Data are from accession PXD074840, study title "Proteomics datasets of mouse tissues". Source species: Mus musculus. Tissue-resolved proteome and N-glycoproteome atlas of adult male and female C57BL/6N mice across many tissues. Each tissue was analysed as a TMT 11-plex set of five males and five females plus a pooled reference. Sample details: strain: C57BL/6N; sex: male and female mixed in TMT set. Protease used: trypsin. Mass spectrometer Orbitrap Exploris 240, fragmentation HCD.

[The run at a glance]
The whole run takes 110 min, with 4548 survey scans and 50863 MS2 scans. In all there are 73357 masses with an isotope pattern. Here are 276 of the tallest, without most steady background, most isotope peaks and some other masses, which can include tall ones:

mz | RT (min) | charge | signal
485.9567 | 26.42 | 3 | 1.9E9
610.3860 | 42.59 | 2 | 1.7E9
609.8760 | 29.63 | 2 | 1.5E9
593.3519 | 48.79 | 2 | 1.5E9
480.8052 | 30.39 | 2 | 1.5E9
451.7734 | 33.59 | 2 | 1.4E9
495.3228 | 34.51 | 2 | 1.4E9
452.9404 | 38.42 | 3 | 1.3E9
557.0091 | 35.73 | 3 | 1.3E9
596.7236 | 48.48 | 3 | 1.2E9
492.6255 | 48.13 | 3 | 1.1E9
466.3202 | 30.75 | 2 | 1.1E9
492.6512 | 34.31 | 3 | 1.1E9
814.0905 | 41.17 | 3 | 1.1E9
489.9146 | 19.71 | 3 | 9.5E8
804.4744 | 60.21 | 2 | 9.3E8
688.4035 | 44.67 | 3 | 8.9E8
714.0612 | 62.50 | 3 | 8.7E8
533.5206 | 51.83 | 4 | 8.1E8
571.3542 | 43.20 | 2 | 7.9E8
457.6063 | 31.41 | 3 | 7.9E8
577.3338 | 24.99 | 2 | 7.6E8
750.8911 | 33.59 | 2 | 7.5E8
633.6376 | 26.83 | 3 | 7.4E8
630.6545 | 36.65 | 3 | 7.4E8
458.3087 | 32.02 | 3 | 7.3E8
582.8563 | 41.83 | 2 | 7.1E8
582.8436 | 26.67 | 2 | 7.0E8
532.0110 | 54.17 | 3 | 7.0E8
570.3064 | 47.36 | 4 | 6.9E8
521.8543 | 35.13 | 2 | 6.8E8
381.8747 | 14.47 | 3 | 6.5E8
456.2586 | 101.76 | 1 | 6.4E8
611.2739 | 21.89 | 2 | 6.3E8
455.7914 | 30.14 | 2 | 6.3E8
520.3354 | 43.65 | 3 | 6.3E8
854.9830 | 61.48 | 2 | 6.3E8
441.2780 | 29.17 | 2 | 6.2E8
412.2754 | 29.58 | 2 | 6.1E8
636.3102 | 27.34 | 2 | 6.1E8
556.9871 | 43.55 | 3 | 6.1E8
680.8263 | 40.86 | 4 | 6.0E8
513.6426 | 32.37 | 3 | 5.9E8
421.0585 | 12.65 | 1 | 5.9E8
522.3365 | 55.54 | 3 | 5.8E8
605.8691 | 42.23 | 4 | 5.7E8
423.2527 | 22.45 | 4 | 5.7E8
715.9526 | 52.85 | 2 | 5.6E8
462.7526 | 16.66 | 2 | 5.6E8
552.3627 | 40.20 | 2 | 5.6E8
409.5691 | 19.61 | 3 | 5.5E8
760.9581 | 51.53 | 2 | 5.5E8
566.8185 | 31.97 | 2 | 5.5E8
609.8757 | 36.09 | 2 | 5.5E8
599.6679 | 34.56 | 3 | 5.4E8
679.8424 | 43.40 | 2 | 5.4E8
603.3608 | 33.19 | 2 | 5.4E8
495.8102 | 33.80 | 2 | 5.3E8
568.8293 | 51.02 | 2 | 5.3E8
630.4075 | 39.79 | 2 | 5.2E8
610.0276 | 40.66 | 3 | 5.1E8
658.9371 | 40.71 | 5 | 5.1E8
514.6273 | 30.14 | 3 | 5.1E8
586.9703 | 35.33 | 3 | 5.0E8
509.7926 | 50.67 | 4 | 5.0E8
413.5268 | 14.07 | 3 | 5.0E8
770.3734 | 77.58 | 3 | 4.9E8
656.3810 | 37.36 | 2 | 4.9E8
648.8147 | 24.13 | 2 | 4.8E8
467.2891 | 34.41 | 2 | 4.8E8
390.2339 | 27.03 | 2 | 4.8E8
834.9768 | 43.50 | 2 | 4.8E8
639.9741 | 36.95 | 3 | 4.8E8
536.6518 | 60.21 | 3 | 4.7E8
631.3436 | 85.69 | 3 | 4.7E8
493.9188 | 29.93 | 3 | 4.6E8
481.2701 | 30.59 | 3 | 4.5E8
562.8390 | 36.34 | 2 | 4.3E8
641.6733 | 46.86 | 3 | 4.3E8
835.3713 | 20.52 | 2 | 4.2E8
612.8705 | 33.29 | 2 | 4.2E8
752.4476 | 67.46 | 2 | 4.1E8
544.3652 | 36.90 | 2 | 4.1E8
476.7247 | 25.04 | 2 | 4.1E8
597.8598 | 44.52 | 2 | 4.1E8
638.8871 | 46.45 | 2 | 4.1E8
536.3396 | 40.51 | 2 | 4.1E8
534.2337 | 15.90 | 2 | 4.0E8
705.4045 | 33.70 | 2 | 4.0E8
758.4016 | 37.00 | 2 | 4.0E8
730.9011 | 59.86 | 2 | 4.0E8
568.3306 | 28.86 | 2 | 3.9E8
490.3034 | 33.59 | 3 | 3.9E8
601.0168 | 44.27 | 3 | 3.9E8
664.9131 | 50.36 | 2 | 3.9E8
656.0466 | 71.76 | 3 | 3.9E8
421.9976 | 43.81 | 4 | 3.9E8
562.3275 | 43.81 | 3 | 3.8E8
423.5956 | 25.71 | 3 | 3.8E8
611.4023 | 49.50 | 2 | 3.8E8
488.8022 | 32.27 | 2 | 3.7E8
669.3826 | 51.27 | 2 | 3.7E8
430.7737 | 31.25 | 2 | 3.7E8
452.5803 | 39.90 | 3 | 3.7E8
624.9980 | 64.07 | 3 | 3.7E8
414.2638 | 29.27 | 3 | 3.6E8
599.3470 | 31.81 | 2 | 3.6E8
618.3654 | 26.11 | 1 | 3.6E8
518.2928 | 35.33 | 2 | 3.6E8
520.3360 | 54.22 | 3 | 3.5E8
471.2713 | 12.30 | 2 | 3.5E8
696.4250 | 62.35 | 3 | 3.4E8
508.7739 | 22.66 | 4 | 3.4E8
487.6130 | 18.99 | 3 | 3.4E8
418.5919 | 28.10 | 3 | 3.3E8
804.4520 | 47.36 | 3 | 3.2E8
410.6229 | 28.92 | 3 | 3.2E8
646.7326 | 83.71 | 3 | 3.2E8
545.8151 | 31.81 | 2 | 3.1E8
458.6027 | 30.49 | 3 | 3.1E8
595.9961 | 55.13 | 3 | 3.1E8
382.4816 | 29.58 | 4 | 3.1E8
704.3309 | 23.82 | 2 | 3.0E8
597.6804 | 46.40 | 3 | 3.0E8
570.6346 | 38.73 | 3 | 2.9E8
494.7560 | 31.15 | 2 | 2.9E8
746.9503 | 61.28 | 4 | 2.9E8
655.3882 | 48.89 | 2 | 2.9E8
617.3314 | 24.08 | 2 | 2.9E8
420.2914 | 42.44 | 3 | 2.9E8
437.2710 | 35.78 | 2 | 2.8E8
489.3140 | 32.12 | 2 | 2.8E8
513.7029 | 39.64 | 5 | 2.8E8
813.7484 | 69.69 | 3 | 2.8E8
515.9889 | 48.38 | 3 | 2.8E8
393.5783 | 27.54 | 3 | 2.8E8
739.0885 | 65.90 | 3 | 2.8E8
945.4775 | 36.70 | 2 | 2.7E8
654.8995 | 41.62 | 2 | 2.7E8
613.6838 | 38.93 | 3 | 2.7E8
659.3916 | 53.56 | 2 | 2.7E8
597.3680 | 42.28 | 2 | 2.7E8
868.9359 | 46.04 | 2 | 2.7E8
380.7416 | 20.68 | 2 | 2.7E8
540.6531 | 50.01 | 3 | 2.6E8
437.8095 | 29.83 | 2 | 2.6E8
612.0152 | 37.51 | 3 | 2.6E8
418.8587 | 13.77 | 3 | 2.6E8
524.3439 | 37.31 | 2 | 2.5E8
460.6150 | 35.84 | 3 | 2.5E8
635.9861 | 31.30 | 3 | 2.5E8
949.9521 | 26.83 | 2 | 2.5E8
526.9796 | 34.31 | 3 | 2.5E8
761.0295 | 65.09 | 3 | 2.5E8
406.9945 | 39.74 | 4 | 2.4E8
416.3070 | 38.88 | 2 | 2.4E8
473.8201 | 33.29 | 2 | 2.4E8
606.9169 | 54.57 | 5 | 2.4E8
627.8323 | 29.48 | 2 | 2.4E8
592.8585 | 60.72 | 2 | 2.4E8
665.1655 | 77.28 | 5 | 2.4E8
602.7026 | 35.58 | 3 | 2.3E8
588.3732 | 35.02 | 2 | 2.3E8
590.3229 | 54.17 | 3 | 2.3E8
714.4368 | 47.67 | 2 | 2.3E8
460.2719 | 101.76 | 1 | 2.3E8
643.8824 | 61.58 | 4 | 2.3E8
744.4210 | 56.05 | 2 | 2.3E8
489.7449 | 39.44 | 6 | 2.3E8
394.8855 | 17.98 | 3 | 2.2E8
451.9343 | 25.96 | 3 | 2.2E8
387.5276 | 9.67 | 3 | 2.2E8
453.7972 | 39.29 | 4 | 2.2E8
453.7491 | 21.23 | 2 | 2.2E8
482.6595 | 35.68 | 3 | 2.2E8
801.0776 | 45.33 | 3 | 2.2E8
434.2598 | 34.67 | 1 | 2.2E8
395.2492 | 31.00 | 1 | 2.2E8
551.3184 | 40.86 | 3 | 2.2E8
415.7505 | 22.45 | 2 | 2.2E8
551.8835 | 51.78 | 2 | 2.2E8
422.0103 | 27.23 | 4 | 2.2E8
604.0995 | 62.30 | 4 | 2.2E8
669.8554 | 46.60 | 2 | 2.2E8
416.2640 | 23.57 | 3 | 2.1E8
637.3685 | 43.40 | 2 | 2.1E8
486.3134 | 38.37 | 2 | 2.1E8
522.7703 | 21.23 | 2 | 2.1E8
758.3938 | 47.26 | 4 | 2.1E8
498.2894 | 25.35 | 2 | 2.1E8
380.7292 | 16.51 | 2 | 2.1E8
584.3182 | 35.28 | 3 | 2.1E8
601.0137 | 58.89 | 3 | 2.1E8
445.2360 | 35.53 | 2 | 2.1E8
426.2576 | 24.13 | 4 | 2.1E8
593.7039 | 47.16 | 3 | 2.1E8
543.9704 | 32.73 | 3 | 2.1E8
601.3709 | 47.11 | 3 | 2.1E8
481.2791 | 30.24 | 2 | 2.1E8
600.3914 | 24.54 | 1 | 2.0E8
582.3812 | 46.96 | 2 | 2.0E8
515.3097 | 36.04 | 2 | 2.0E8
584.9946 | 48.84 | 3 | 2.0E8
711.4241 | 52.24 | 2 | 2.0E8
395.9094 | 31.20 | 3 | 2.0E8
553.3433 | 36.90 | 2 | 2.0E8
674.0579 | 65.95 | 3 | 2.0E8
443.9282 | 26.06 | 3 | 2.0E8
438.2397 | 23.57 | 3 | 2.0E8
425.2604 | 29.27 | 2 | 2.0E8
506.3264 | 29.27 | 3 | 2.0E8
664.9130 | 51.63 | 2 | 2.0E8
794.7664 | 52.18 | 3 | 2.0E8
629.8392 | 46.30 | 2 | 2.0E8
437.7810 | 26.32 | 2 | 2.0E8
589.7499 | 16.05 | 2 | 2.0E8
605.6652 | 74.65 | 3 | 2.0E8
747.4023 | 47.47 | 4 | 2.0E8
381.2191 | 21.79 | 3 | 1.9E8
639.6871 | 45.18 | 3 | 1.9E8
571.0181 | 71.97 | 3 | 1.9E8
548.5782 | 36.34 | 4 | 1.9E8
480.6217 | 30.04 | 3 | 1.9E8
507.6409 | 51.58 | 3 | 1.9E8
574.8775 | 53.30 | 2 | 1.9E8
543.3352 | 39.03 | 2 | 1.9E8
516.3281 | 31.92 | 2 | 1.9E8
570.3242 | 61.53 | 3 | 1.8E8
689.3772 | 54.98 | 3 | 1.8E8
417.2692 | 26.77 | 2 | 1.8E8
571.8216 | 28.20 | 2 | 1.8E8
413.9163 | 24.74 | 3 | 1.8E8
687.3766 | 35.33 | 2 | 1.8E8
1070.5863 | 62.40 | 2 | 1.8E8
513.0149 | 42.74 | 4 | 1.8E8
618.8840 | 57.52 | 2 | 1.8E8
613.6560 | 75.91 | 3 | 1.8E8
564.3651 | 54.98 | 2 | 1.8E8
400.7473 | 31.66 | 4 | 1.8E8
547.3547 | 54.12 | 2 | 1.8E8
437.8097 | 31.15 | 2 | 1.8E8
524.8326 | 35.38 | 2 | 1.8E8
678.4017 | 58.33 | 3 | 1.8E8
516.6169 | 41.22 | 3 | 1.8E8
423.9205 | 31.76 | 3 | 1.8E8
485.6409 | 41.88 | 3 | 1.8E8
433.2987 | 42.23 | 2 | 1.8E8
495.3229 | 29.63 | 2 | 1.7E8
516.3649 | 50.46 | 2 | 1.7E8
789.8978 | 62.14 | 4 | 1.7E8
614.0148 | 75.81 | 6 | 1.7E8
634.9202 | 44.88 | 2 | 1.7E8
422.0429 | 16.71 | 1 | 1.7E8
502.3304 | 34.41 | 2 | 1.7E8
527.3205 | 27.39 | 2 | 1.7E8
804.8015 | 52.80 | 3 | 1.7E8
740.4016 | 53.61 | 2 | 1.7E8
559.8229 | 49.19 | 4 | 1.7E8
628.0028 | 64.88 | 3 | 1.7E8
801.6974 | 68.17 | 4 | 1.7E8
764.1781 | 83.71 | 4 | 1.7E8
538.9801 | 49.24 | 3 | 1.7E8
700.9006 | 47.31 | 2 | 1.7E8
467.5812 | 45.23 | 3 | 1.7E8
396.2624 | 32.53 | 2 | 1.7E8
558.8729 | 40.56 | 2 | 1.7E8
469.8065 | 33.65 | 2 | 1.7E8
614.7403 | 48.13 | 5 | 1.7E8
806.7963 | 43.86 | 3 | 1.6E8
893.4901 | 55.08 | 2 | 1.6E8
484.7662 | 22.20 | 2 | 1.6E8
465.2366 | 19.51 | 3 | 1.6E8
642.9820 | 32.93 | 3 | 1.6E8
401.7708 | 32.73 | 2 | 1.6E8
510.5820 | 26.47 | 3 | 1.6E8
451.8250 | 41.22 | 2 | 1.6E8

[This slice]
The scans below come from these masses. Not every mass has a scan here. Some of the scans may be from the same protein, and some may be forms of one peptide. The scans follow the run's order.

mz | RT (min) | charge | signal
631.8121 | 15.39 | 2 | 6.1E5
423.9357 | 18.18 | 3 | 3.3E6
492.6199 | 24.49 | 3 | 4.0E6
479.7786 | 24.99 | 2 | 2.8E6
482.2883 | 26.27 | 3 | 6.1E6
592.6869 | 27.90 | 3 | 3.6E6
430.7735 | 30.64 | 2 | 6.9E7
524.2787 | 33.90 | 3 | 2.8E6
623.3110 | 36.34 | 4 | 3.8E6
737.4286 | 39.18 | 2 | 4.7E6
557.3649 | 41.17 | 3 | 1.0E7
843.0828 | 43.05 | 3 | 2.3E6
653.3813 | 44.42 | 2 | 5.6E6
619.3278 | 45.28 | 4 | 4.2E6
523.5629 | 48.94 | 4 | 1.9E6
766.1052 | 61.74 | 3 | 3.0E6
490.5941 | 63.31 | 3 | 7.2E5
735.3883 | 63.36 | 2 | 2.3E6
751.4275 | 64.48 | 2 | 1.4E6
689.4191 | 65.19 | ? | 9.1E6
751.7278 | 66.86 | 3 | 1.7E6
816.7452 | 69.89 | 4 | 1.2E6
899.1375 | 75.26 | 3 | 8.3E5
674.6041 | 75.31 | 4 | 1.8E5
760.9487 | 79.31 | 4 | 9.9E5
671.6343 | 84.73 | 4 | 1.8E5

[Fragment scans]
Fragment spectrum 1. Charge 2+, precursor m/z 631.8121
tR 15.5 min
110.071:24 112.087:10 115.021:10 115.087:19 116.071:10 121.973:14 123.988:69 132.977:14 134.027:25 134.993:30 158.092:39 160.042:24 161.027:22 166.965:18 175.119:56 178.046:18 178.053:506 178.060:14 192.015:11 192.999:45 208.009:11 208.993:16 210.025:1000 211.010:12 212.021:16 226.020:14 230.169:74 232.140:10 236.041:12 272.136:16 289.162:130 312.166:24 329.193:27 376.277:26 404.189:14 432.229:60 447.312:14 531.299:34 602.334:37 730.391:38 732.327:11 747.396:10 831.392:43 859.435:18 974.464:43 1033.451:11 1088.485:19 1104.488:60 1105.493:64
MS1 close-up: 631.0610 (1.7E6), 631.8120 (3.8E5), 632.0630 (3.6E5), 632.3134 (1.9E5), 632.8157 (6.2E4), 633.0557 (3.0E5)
Annotated peaks:
289.162: y3
230.169: whole tag
432.229: b2
175.119: y1
831.392: y8
974.464: b7
158.092: y1-NH3
730.391: b5
602.334: b4
531.299: b3
859.435: b6
272.136: y3-NH3
404.189: y4
732.327: y7
112.087: R-NH3 immonium
232.140: y2
Peptide: [+229.1629]-SDVAQEDGGR, firm, 99%
Protein: Myosin-binding protein C, fast-type (Mybpc2, Q5XKE0)

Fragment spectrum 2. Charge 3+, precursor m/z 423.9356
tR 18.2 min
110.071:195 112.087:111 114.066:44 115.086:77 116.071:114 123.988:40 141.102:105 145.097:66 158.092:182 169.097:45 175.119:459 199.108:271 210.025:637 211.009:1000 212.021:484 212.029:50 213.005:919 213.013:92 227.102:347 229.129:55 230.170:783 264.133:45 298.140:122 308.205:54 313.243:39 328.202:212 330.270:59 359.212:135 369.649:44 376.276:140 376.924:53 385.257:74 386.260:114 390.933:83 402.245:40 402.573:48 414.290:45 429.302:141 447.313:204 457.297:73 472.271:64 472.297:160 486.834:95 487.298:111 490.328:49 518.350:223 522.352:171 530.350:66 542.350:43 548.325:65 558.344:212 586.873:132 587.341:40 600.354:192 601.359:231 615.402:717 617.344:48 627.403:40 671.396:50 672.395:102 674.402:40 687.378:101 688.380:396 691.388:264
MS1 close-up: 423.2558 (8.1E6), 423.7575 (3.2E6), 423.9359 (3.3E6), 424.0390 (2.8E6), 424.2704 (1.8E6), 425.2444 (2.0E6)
Annotated peaks:
230.170: whole tag
615.402: y4
227.102: b2
199.108: a2
518.350: y3
558.344: int. EAK[+229.1629]
328.202: b4 2+
447.313: y2
522.352: y6 2+
429.302: y2-H2O
376.276: y1
586.873: y7 2+
298.140: b3
486.834: y5 2+
308.205: y4 2+
Peptide: PEAK[+229.1629]PAAK[+229.1629], firm, 99%
Protein: Myosin-binding protein C, fast-type (Mybpc2, Q5XKE0)

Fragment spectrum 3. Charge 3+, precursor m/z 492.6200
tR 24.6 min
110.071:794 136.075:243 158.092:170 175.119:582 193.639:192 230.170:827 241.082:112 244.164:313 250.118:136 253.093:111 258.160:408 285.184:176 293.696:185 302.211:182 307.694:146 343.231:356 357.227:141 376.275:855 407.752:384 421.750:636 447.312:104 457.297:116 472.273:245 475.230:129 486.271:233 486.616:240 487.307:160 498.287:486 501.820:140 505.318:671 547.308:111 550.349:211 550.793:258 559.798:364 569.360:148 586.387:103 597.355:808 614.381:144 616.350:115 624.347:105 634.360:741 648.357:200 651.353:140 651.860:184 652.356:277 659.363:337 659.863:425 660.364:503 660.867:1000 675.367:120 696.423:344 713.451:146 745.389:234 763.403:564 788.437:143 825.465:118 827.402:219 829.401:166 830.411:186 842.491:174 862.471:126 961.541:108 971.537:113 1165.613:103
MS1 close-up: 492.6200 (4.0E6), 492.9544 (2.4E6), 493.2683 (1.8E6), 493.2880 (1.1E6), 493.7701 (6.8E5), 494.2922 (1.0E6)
Annotated peaks:
376.275: y1
230.170: whole tag
597.355: b3-NH3
634.360: y3
505.318: y2
421.750: b5 2+
763.403: y4
498.287: b2-NH3
258.160: b2 2+
696.423: b4-NH3
550.793: b7 2+
486.616: precursor-H2O 3+
745.389: y4-H2O
486.271: b6 2+
193.639: b1 2+
842.491: b5
487.307: y2-H2O
713.451: b4
307.694: b3 2+
614.381: b3
357.227: b4 2+
862.471: y5
825.465: b5-NH3
616.350: y3-H2O
971.537: b6
961.541: y6
586.387: a3
Peptide: [+229.1629]-REVVEEEK[+229.1629], firm, 99%
Protein: Myosin-binding protein C, fast-type (Mybpc2, Q5XKE0)

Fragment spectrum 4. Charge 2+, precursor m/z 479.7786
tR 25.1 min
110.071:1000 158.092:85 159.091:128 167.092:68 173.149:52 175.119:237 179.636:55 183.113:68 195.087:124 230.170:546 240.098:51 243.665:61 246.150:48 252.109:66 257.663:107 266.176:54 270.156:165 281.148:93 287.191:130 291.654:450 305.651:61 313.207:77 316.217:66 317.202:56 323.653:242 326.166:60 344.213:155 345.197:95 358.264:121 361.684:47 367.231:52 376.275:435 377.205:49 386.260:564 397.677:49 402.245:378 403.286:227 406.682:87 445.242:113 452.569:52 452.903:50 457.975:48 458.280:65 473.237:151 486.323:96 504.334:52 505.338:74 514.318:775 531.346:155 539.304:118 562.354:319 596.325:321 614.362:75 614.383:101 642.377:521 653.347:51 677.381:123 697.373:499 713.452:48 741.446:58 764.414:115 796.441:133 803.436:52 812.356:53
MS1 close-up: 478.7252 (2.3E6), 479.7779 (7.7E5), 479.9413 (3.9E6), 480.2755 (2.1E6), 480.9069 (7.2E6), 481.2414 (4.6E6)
Annotated peaks: none
Peptide: none found
Some peaks fit a peptide that may have been co-isolated: [+229.1629]-GVQQVTGHGGLR (3+), giving y1 175.119, b2 386.260, y4 402.245, b3 514.318, y5 539.304, y6 596.325, b4 642.377, y7 697.373, b5 741.446, y8 796.441

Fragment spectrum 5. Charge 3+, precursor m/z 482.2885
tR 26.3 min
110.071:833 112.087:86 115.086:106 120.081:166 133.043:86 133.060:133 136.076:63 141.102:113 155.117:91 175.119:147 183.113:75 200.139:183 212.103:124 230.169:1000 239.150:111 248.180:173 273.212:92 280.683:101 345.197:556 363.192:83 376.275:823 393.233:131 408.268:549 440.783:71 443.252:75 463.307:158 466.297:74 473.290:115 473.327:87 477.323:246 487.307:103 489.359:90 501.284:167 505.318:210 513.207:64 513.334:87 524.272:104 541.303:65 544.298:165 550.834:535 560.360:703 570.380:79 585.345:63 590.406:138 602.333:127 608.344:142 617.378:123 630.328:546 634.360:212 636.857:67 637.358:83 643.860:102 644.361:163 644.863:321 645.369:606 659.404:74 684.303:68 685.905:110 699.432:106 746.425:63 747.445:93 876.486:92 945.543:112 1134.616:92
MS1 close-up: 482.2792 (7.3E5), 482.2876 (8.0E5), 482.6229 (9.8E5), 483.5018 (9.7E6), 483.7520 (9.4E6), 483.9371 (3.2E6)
Annotated peaks:
230.169: whole tag
376.275: y1
560.360: y3
345.197: b1
408.268: y5 2+
630.328: b4
550.834: y8 2+
501.284: b3
463.307: y2
602.333: a4
473.290: a3
699.432: y4-NH3
280.683: y3 2+
112.087: R-NH3 immonium
443.252: b6 2+
Peptide: [+229.1629]-N[+0.9840]GVEVRPSK[+229.1629], firm, 99%
Protein: Myosin-binding protein C, fast-type (Mybpc2, Q5XKE0)

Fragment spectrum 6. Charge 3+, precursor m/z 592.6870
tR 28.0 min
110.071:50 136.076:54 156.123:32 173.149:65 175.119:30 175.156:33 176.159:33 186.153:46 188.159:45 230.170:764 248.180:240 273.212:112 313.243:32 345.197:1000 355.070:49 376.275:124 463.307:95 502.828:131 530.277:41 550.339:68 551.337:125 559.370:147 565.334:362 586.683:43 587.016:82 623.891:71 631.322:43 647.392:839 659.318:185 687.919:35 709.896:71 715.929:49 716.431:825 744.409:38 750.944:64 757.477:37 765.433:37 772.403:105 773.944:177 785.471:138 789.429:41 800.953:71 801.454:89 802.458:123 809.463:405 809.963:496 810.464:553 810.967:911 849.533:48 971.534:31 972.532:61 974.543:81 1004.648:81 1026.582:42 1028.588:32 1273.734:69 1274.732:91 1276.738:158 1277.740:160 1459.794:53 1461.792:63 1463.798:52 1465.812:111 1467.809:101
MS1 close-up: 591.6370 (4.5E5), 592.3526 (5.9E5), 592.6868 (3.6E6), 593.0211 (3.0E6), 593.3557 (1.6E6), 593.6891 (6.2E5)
Annotated peaks:
345.197: b1
647.392: y4
716.431: y9 2+
230.170: whole tag
565.334: b6 2+
659.318: b4
559.370: y6 2+
502.828: y5 2+
376.275: y1
772.403: b5
463.307: y2
587.016: precursor-NH3 3+
1004.648: y5
623.891: y7 2+
550.339: y3
586.683: precursor-H2O 3+
631.322: a4
530.277: b3
744.409: a5
687.919: y8 2+
Peptide: [+229.1629]-N[+0.9840]GQEIK[+229.1629]PSSK[+229.1629], firm, 99%
Protein: Myosin-binding protein C, fast-type (Mybpc2, Q5XKE0)

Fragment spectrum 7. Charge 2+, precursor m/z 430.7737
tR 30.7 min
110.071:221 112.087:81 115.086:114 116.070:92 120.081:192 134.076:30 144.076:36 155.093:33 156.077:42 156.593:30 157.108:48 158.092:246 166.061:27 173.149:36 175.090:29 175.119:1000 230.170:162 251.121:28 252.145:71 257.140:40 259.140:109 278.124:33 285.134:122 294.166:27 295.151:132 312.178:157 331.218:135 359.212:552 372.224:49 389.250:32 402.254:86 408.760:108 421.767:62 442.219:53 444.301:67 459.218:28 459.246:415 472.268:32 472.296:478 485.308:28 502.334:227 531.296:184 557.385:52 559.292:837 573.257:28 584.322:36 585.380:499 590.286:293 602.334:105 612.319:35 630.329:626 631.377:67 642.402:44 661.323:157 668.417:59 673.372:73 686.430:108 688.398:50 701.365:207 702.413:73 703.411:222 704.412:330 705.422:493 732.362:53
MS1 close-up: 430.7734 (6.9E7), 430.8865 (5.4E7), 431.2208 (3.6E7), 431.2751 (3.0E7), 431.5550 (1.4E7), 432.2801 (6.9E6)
Annotated peaks: none
Peptide: no reliable match
Some peaks fit a peptide that may have been co-isolated: [+229.1629]-EAEAAMFHR (3+), giving y1 175.119, y2 312.178, y3 459.246, b3 559.292, y4 590.286, b4 630.329, y5 661.323, b5 701.365, y6 732.362

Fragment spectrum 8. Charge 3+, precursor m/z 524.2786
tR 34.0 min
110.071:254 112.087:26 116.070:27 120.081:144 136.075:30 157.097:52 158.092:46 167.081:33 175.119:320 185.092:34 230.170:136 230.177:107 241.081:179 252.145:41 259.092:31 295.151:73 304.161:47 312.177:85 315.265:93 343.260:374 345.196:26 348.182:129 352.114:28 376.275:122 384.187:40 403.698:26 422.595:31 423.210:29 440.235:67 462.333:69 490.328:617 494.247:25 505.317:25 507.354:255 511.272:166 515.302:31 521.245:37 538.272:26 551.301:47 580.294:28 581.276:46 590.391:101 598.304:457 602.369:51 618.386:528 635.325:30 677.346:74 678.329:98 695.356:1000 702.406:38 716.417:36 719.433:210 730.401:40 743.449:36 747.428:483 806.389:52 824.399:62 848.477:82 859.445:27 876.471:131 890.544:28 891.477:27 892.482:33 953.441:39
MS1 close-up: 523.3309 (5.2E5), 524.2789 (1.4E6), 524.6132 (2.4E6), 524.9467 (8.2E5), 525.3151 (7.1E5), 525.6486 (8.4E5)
Annotated peaks:
695.356: y6
618.386: b3
747.428: b4
598.304: y5
175.119: y1
110.071: H immonium
241.081: int. EE-H2O
511.272: y4
120.081: F immonium
230.170: whole tag
876.471: b5
348.182: y6 2+
590.391: a3
678.329: y6-NH3
312.177: y2
677.346: y6-H2O
295.151: y2-NH3
440.235: y3
824.399: y7
157.097: int. PS-CO
806.389: y7-H2O
158.092: y1-NH3
581.276: y5-NH3
384.187: int. PSAQ
730.401: b4-NH3
953.441: y8
521.245: int. PSAQH
185.092: int. PS
167.081: int. PS-H2O
259.092: int. EE
423.210: y3-NH3
580.294: y5-H2O
859.445: b5-NH3
112.087: R-NH3 immonium
403.698: y7-H2O 2+
494.247: y4-NH3
Peptide: [+229.1629]-LFQEEPSAQHR, firm, 99%
Protein: Kallikrein 1-related peptidase b26 (Klk1b26, P36369) (or a close relative)

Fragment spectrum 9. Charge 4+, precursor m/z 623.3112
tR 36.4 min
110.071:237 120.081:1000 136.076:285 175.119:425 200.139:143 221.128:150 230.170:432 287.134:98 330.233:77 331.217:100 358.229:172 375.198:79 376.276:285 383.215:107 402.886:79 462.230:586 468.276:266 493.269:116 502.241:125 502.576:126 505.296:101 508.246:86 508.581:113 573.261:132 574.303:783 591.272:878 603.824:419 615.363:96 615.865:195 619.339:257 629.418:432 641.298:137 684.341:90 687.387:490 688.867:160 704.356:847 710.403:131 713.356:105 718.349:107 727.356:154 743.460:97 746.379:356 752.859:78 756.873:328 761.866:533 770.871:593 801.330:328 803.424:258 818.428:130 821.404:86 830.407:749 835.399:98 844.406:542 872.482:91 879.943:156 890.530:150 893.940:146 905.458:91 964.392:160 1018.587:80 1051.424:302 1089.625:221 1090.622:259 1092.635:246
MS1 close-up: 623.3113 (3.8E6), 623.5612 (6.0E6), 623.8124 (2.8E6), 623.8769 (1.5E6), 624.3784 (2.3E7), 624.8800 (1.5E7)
Annotated peaks:
120.081: F immonium
591.272: y5
704.356: y6
770.871: b11 2+
462.230: y4
844.406: b12 2+
761.866: b11-H2O 2+
230.170: whole tag
175.119: y1
603.824: b8 2+
468.276: b2
803.424: y7
110.071: H immonium
727.356: b10 2+
893.940: b13 2+
573.261: y5-H2O
710.403: b4
718.349: b10-H2O 2+
331.217: b1
287.134: y2-NH3
835.399: b12-H2O 2+
375.198: y3
402.886: b8 3+
Peptide: [+229.1629]-THIEQRPDC[+57.0215]SSFVIESAER, firm, 99%
Protein: Myosin-binding protein C, fast-type (Mybpc2, Q5XKE0)
Probably mixed in: [+229.1629]-ASADLMSYC[+57.0215]EEHAR (3+), giving y3 383.215, b4 574.303, y5 641.298, b5 687.387, y6 801.330, b6 818.428, b7 905.458, y7 964.392, y8 1051.424

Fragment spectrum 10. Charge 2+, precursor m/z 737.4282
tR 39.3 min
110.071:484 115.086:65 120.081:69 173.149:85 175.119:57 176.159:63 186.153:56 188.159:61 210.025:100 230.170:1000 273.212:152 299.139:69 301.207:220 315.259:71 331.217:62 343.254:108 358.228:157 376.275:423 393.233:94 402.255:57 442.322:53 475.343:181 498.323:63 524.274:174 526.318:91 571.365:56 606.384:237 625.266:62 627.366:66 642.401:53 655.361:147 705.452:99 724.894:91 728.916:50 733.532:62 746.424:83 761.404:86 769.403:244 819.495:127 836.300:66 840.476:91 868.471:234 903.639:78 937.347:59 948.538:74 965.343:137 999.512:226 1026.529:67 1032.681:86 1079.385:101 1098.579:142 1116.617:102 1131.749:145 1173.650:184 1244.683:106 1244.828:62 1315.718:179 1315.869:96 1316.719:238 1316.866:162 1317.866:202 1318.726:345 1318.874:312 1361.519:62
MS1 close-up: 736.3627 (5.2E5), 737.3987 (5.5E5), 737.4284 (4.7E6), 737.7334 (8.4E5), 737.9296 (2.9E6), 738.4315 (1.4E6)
Annotated peaks:
230.170: whole tag
376.275: y1
769.403: b6
606.384: y3
868.471: b7
999.512: b8
301.207: b1
1173.650: y9
475.343: y2
358.228: b2
273.212: a1
655.361: b5
1098.579: b9
819.495: y5
1116.617: y8
705.452: y4
526.318: b4
840.476: a7
948.538: y6
627.366: a5
498.323: a4
728.916: precursor-NH3 2+
Peptide: [+229.1629]-AGPAENVMVK[+229.1629], firm, 99%
Protein: Myosin-binding protein C, fast-type (Mybpc2, Q5XKE0)

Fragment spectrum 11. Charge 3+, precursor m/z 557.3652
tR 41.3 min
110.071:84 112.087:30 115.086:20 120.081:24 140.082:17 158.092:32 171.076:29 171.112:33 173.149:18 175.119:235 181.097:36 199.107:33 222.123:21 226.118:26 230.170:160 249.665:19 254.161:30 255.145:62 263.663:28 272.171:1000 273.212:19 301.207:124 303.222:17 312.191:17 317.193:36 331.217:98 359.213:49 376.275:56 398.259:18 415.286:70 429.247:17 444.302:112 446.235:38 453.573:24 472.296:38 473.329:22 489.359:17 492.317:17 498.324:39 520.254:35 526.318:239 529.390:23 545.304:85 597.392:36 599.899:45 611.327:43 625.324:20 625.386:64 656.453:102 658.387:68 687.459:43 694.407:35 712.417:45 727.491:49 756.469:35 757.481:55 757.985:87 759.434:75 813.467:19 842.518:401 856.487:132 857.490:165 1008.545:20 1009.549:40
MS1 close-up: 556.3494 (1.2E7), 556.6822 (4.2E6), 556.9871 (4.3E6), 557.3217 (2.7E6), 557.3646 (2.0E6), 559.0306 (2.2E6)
Annotated peaks:
230.170: whole tag
444.302: a2
331.217: a1
376.275: y1
359.213: b1
599.899: y7 2+
687.459: y4
472.296: b2
492.317: b5 2+
489.359: y2
Peptide: [+229.1629]-ELPGK[+229.1629]PTIK[+229.1629], good, 90%
Protein: Myosin-binding protein C, fast-type (Mybpc2, Q5XKE0)
Probably mixed in: [+229.1629]-APQVSTPTLVEAAR (3+), giving y1 175.119, y3 317.193, b2 398.259, y4 446.235, b3 526.318, y5 545.304, b4 625.386, y6 658.387, b5 712.417, y7 759.434, b6 813.467, y8 856.487

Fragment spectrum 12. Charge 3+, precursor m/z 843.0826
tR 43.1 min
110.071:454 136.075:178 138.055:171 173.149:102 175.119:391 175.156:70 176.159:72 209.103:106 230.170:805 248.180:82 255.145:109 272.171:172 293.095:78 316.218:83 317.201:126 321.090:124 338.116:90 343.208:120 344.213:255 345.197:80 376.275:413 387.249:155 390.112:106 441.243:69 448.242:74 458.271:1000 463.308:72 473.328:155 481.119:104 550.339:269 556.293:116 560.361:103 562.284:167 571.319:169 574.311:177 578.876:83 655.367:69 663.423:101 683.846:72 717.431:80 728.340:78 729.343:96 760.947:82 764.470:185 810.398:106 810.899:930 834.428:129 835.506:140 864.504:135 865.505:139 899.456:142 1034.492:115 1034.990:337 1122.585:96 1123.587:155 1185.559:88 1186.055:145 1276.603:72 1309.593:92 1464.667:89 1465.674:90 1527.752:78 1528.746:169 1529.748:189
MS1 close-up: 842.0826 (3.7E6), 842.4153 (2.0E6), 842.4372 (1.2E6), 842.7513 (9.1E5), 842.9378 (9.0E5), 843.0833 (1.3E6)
Annotated peaks:
230.170: whole tag
175.119: y1
574.311: b6 2+
272.171: y2
571.319: y5
387.249: b3 2+
899.456: y8
343.208: y3
255.145: y2-NH3
Peptide: [+229.1629]-AK[+229.1629]DVC[+57.0215]DSC[+57.0215]SFNVDVEAPR, good, 90%
Protein: Myosin-binding protein C, fast-type (Mybpc2, Q5XKE0)

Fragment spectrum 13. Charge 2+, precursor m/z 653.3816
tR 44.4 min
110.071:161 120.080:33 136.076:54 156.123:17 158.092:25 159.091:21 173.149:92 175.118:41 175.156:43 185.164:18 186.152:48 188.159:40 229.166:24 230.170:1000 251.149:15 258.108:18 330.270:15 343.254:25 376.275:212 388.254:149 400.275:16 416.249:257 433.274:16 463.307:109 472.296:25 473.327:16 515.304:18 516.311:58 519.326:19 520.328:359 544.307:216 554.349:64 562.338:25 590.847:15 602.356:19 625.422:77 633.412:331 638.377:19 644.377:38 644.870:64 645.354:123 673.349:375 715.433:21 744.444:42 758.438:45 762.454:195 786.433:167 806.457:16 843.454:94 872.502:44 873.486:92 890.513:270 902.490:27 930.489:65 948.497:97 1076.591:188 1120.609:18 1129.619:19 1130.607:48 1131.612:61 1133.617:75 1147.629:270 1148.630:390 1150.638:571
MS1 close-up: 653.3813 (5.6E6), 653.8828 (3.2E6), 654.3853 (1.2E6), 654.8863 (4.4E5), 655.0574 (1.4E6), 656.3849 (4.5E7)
Annotated peaks:
230.170: whole tag
673.349: b3
520.328: y3
633.412: y4
890.513: y6
416.249: b1
544.307: b2
376.275: y1
762.454: y5
786.433: b4
388.254: a1
645.354: a3
463.307: y2
843.454: b5
873.486: y6-NH3
930.489: b6
644.870: precursor-NH3 2+
516.311: a2
758.438: a4
872.502: y6-H2O
744.444: y5-H2O
644.377: precursor-H2O 2+
902.490: a6
159.091: W immonium
258.108: int. QE
Peptide: [+229.1629]-WQELGSK[+229.1629], firm, 99%
Protein: Myosin-binding protein C, fast-type (Mybpc2, Q5XKE0)

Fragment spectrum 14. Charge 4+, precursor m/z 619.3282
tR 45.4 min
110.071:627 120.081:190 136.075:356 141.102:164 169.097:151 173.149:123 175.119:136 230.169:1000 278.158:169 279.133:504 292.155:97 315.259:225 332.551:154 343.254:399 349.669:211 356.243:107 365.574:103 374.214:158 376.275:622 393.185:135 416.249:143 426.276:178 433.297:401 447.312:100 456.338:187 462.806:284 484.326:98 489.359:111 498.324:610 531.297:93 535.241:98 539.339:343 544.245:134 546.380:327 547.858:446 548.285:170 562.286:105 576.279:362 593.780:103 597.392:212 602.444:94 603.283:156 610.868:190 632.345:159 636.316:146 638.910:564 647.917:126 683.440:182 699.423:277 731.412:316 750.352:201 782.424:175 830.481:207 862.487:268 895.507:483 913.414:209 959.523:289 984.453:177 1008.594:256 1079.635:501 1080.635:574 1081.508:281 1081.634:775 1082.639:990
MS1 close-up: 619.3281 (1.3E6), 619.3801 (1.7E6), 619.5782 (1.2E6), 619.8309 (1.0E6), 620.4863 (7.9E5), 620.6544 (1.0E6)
Annotated peaks:
230.169: whole tag
110.071: H immonium
376.275: y1
433.297: y2
136.075: Y immonium
546.380: y3
349.669: b4 2+
683.440: y4
393.185: b5 2+
544.245: b8 2+
593.780: b9 2+
535.241: b8-H2O 2+
292.155: b3 2+
Peptide: [+229.1629]-ESHDSTSNVYTVELHIGK[+229.1629], firm, 99%
Protein: Myosin-binding protein C, fast-type (Mybpc2, Q5XKE0)

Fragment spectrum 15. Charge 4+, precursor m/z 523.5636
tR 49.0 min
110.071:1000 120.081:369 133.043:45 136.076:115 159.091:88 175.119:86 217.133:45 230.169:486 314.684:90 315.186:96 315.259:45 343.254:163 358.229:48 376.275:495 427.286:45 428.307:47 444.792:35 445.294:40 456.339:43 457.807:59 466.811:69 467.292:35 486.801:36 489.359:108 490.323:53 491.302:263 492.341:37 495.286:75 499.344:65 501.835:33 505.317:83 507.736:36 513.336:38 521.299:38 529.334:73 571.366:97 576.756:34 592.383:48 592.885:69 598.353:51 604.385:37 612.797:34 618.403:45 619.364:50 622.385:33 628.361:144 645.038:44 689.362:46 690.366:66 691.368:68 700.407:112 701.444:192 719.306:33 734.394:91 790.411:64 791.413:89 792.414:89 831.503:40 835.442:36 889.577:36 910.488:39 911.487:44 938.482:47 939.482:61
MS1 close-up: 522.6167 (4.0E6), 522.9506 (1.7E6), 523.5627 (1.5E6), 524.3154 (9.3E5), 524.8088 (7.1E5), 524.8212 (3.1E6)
Annotated peaks:
376.275: y1
230.169: whole tag
136.076: Y immonium
489.359: y2
428.307: b2
618.403: y3
521.299: b8 2+
Peptide: [+229.1629]-VVLGDRGDYRLEIK[+229.1629], good, 90%
Protein: Myosin-binding protein C, fast-type (Mybpc2, Q5XKE0)

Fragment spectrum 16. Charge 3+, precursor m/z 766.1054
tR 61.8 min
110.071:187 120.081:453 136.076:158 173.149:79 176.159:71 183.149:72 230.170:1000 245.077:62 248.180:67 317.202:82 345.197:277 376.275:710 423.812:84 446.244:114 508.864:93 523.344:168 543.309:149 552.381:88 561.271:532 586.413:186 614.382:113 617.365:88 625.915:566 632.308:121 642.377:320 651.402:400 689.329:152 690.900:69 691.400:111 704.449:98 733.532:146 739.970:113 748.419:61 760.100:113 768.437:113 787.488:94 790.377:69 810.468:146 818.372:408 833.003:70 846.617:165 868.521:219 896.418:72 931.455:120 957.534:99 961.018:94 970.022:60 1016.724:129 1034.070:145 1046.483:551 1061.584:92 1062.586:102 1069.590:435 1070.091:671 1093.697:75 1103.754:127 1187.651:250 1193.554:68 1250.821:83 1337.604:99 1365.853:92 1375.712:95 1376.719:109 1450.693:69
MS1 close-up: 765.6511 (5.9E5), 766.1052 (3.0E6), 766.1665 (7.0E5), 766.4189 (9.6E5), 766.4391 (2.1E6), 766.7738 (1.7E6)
Annotated peaks:
230.170: whole tag
376.275: y1
625.915: y7 2+
1046.483: b8
561.271: b3
120.081: F immonium
818.372: b6
868.521: y12 2+
846.617: y3
689.329: b5
733.532: y2
1016.724: y5
1103.754: y6
632.308: b4
931.455: b7
446.244: b2
739.970: y9 2+
760.100: precursor-H2O 3+
1337.604: b11
961.018: b14 2+
508.864: y5 2+
1365.853: y8
552.381: y6 2+
423.812: y3 2+
1250.821: y7
317.202: b1
833.003: y11 2+
1450.693: b12
790.377: a6
1193.554: b9
245.077: int. ED
Peptide: [+229.1629]-SEDAGELDFSGLLK[+229.1629]K[+229.1629], firm, 99%
Protein: Myosin-binding protein C, fast-type (Mybpc2, Q5XKE0)

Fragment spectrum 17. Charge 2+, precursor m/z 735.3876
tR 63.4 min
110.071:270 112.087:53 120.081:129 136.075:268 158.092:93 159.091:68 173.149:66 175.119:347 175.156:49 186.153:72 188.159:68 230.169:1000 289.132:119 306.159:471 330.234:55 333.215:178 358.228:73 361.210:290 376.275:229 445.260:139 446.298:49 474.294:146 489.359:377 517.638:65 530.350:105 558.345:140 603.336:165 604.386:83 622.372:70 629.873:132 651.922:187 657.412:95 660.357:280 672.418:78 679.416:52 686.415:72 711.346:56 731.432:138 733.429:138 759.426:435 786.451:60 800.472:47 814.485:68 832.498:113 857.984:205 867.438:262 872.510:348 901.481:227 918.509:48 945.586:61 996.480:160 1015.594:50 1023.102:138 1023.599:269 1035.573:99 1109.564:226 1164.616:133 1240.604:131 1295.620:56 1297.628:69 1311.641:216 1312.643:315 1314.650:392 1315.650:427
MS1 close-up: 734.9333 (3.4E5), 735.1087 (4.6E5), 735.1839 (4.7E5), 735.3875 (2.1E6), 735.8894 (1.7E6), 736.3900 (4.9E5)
Annotated peaks:
230.169: whole tag
306.159: y2
759.426: b5
872.510: b6
175.119: y1
361.210: b1
660.357: b4
136.075: Y immonium
867.438: y7
1109.564: y9
333.215: a1
603.336: b3
996.480: y8
474.294: b2
731.432: a5
1164.616: b8
289.132: y2-NH3
1035.573: b7
158.092: y1-NH3
711.346: y5
112.087: R-NH3 immonium
446.298: a2
Peptide: [+229.1629]-MIEGVLYEMR, firm, 99%
Protein: Myosin-binding protein C, fast-type (Mybpc2, Q5XKE0)

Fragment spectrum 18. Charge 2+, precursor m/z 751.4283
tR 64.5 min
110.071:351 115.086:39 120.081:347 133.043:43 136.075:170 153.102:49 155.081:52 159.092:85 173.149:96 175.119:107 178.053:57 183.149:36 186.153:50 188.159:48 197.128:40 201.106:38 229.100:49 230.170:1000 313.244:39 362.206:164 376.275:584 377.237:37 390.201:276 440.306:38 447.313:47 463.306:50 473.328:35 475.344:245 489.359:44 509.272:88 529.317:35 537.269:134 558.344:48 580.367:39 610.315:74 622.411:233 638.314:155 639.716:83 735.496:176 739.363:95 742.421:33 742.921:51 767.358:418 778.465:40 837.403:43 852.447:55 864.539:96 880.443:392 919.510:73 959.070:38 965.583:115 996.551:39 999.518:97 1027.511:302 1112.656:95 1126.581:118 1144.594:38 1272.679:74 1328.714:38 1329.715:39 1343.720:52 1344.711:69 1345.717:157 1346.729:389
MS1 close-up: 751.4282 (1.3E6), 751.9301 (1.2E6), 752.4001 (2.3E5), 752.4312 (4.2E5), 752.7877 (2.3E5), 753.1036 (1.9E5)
Annotated peaks:
230.170: whole tag
376.275: y1
767.358: b4
880.443: b5
120.081: F immonium
1027.511: b6
390.201: b1
475.344: y2
622.411: y3
735.496: y4
362.206: a1
638.314: b3
537.269: b2
1126.581: b7
965.583: y6
999.518: a6
864.539: y5
739.363: a4
1112.656: y7
509.272: a2
610.315: a3
852.447: a5
742.921: precursor-NH3 2+
133.043: C(cam) immonium
742.421: precursor-H2O 2+
Peptide: [+229.1629]-C[+57.0215]FTELFVK[+229.1629], firm, 99%
Protein: Myosin-binding protein C, fast-type (Mybpc2, Q5XKE0)

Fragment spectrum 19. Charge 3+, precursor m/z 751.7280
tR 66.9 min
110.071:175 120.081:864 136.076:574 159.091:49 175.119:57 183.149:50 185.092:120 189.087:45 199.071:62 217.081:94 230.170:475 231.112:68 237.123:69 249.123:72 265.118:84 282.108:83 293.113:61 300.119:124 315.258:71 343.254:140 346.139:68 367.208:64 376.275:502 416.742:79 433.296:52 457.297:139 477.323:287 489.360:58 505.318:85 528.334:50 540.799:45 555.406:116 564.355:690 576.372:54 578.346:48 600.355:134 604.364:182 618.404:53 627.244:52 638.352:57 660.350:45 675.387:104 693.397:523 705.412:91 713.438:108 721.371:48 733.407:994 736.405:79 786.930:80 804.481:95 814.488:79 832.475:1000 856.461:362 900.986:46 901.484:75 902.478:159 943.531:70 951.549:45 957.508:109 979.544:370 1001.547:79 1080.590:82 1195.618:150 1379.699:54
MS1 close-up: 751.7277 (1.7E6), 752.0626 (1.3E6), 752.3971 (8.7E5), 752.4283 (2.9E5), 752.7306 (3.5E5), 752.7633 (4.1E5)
Annotated peaks:
832.475: b5
733.407: b4
120.081: F immonium
564.355: y3
136.076: Y immonium
693.397: y4
376.275: y1
230.170: whole tag
979.544: b6
856.461: y5
477.323: y2
604.364: b3
1195.618: b8
343.254: b1
457.297: b2
957.508: y6
675.387: y4-H2O
804.481: a5
217.081: int. TD
705.412: a4
265.118: int. TY
1080.590: b7
249.123: int. FT
315.258: a1
237.123: int. TY-CO
231.112: int. FT-H2O
199.071: int. TD-H2O
293.113: int. YE
1379.699: b10-H2O
576.372: a3
951.549: a6
189.087: int. ST
Peptide: [+229.1629]-INFEVFTDTTYESTK[+229.1629], firm, 99%
Protein: Myosin-binding protein C, fast-type (Mybpc2, Q5XKE0)

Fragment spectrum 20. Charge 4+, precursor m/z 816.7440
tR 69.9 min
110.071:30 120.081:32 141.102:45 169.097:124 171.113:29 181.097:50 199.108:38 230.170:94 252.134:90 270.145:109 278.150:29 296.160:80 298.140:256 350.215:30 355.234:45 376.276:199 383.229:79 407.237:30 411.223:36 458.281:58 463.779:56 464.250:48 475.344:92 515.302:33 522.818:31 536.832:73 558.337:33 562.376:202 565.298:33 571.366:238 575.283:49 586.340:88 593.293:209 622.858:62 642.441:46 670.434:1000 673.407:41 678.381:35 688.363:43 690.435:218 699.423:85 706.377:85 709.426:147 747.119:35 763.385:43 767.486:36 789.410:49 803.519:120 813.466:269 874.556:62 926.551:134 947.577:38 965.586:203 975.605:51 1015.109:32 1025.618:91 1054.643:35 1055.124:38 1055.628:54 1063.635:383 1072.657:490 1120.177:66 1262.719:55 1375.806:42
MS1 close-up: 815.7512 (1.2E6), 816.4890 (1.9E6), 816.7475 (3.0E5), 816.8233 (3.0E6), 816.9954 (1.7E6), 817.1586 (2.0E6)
Annotated peaks:
1063.635: y14 2+
813.466: b6
376.276: y1
709.426: y14 3+
926.551: b7
230.170: whole tag
1025.618: b8
586.340: b4
699.423: b5
1120.177: y15 2+
1055.628: y14-NH3 2+ isotope
1055.124: y14-NH3 2+
747.119: y15 3+
515.302: b3
1015.109: y13 2+
120.081: F immonium
Peptide: [+229.1629]-VGEALNLVIPFQGK[+229.1629]PRPQVVWTK[+229.1629], good, 90%
Protein: Myosin-binding protein C, fast-type (Mybpc2, Q5XKE0)
Probably mixed in: [+229.1629]-VELVPPTPAEIPTAIQSVK[+229.1629] (3+), giving b2 458.281, y2 475.344, y3 562.376, b3 571.366, b4 670.434, y4 690.435, b5 767.486, y5 803.519, y6 874.556, b7 965.586, y7 975.605, y8 1072.657, b10 1262.719, b11 1375.806

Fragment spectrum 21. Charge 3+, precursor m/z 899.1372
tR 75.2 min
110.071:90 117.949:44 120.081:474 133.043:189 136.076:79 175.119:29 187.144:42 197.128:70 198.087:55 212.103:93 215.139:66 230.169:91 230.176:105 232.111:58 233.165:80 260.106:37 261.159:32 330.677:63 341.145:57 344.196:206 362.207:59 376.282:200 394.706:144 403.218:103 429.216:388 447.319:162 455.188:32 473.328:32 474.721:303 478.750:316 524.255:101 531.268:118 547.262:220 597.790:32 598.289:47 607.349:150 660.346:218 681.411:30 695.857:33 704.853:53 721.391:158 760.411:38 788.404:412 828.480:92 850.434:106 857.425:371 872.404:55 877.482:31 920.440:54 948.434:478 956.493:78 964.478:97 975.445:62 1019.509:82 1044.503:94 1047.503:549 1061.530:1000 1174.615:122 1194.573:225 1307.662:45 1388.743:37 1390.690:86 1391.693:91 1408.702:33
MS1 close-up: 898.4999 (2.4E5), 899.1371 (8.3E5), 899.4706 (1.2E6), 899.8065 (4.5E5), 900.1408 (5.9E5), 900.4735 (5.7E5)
Annotated peaks:
1061.530: y7
1047.503: b7
948.434: b6
120.081: F immonium
788.404: b5
1194.573: b8
547.262: b3
660.346: b4
344.196: int. FIT-H2O
376.282: y1
133.043: C(cam) immonium
447.319: y2
721.391: y4
607.349: y3
1174.615: y8
531.268: y7 2+
850.434: y5
964.478: y6
1044.503: y7-NH3
212.103: int. PN
230.169: whole tag
1391.693: b10-NH3
1390.690: b10-H2O
1019.509: a7
233.165: int. FI-CO
197.128: int. IT-H2O
215.139: int. IT
362.207: int. FIT
232.111: int. C[+57.0215]V-CO
341.145: int. PNE
920.440: a6
1307.662: b9
187.144: int. IT-CO
760.411: a5
260.106: int. C[+57.0215]V
1388.743: y10
1408.702: b10
261.159: int. FI
455.188: int. PNEN
Peptide: [+229.1629]-SDDLQC[+57.0215]VFITLLPNENC[+57.0215]AK[+229.1629], good, 90%
Protein: Kallikrein 1-related peptidase b26 (Klk1b26, P36369)

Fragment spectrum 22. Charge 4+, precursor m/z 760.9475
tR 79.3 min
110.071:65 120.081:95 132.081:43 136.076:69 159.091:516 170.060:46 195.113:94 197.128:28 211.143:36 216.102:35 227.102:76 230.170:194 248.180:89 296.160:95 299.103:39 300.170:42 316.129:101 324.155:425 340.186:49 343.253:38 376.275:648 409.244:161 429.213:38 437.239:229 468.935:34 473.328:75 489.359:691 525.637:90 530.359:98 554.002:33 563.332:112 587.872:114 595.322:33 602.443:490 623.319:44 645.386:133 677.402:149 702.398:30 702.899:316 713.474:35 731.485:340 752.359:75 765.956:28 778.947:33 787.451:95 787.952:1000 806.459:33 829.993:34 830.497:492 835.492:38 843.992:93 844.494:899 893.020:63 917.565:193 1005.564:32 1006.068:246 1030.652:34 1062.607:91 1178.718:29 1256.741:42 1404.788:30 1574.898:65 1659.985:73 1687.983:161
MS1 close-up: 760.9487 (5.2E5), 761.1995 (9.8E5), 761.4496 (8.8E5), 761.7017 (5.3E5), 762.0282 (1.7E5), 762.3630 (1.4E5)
Annotated peaks:
787.952: b8 2+
844.494: b9 2+
489.359: y2
376.275: y1
159.091: W immonium
602.443: y3
324.155: int. PPE
731.485: y4
702.899: b6 2+
1006.068: b12 2+
437.239: int. IPPE
230.170: whole tag
917.565: y5
1687.983: b9
677.402: y9 2+
645.386: b5 2+
587.872: b4 2+
563.332: b9 3+
316.129: int. WE
530.359: b3 2+
195.113: int. PP
1062.607: b13 2+
525.637: b8 3+
227.102: int. PE
752.359: int. PPEIWE
1659.985: a9
1574.898: b8
893.020: b10 2+
340.186: int. PEI
623.319: int. PPEIW
1256.741: y8
300.170: int. IW
429.213: int. EIW
835.492: b9-H2O 2+
211.143: int. IP
713.474: y4-H2O
1030.652: y6
468.935: b6 3+
778.947: b8-H2O 2+
1404.788: b6
Peptide: [+229.1629]-K[+229.1629]K[+229.1629]DDDDLGIPPEIWELLK[+229.1629], firm, 99%
Protein: Myosin-binding protein C, fast-type (Mybpc2, Q5XKE0)

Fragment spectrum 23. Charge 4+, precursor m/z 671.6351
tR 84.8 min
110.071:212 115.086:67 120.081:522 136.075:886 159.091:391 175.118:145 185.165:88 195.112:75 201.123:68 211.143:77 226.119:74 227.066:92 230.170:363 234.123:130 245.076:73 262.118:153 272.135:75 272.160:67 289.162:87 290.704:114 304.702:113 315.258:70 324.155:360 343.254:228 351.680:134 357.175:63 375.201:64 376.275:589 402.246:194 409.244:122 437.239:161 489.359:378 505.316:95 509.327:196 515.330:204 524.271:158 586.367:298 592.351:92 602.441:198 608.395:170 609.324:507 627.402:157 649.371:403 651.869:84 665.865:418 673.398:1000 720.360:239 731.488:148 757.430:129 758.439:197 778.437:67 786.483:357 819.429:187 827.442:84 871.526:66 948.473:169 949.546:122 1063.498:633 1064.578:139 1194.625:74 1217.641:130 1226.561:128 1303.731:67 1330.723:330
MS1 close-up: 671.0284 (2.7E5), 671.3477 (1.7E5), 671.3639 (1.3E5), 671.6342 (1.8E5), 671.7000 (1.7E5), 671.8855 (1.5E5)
Relative to scan 22, this peptide measures about 357.25 Da lighter. Recurring here: scan 22's y1, y2, y3 and y4. Shifted by that mass, divided by the ion's charge: scan 22's b4 2+ to 409.244 (b3 2+ here), b6 2+ to 524.271 (b5 2+ here), b8 to 1217.641 (b7 here), b8 2+ to 609.324 (b7 2+ here), b9 to 1330.723 (b8 here).
Annotated peaks:
376.275: y1
609.324: b7 2+
665.865: b8 2+
159.091: W immonium
489.359: y2
230.170: whole tag
324.155: int. PPE
1330.723: b8
602.441: y3
437.239: int. IPPE
524.271: b5 2+
731.488: y4
1217.641: b7
409.244: b3 2+
827.442: b11 2+
Peptide: [+229.1629]-K[+229.1629]DDDDLGIPPEIWELLK[+229.1629], firm, 99%
Protein: Myosin-binding protein C, fast-type (Mybpc2, Q5XKE0)

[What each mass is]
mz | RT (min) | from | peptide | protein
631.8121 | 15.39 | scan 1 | [+229.1629]-SDVAQEDGGR | Mybpc2
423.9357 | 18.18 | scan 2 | PEAK[+229.1629]PAAK[+229.1629] | Mybpc2
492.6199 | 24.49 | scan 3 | [+229.1629]-REVVEEEK[+229.1629] | Mybpc2
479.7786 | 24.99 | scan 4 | unknown | -
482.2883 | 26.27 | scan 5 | [+229.1629]-N[+0.9840]GVEVRPSK[+229.1629] | Mybpc2
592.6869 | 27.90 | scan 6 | [+229.1629]-N[+0.9840]GQEIK[+229.1629]PSSK[+229.1629] | Mybpc2
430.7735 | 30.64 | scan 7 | unknown | -
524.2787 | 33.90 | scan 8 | [+229.1629]-LFQEEPSAQHR | Klk1b26 (or a close relative)
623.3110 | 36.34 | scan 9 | [+229.1629]-THIEQRPDC[+57.0215]SSFVIESAER | Mybpc2
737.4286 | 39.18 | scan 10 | [+229.1629]-AGPAENVMVK[+229.1629] | Mybpc2
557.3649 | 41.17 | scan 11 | [+229.1629]-ELPGK[+229.1629]PTIK[+229.1629] | Mybpc2
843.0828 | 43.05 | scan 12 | [+229.1629]-AK[+229.1629]DVC[+57.0215]DSC[+57.0215]SFNVDVEAPR | Mybpc2
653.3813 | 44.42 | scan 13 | [+229.1629]-WQELGSK[+229.1629] | Mybpc2
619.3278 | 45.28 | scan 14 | [+229.1629]-ESHDSTSNVYTVELHIGK[+229.1629] | Mybpc2
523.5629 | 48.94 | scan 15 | [+229.1629]-VVLGDRGDYRLEIK[+229.1629] | Mybpc2
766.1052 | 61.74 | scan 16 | [+229.1629]-SEDAGELDFSGLLK[+229.1629]K[+229.1629] | Mybpc2
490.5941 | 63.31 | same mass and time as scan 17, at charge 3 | [+229.1629]-MIEGVLYEMR | Mybpc2
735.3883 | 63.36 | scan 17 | [+229.1629]-MIEGVLYEMR | Mybpc2
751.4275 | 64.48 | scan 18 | [+229.1629]-C[+57.0215]FTELFVK[+229.1629] | Mybpc2
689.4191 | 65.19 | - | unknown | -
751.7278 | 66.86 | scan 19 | [+229.1629]-INFEVFTDTTYESTK[+229.1629] | Mybpc2
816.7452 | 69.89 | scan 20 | [+229.1629]-VGEALNLVIPFQGK[+229.1629]PRPQVVWTK[+229.1629] | Mybpc2
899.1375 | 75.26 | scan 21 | [+229.1629]-SDDLQC[+57.0215]VFITLLPNENC[+57.0215]AK[+229.1629] | Klk1b26
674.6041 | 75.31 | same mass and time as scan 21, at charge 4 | [+229.1629]-SDDLQC[+57.0215]VFITLLPNENC[+57.0215]AK[+229.1629] | Klk1b26
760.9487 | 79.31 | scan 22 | [+229.1629]-K[+229.1629]K[+229.1629]DDDDLGIPPEIWELLK[+229.1629] | Mybpc2
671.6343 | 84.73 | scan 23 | [+229.1629]-K[+229.1629]DDDDLGIPPEIWELLK[+229.1629] | Mybpc2

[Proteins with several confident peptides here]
- Scans 1, 2, 3, 5, 6, 9, 10, 11, 12, 13, 14, 15, 16, 17, 18, 19, 20, 22 and 23: 19 peptides of Myosin-binding protein C, fast-type (Mybpc2, Q5XKE0). These scans cover residues 2-9, 75-83, 89-95, 104-153, 172-194, 197-214, 287-296, 330-337, 404-413, 469-477, 587-605, 683-707, 849-871 and 928-937 of its 1136 residues.
- Scans 8 and 21: 2 peptides of Kallikrein 1-related peptidase b26 (Klk1b26, P36369). These scans cover residues 80-90 and 168-186 of its 261 residues. 1 of the peptides could also come from a close relative.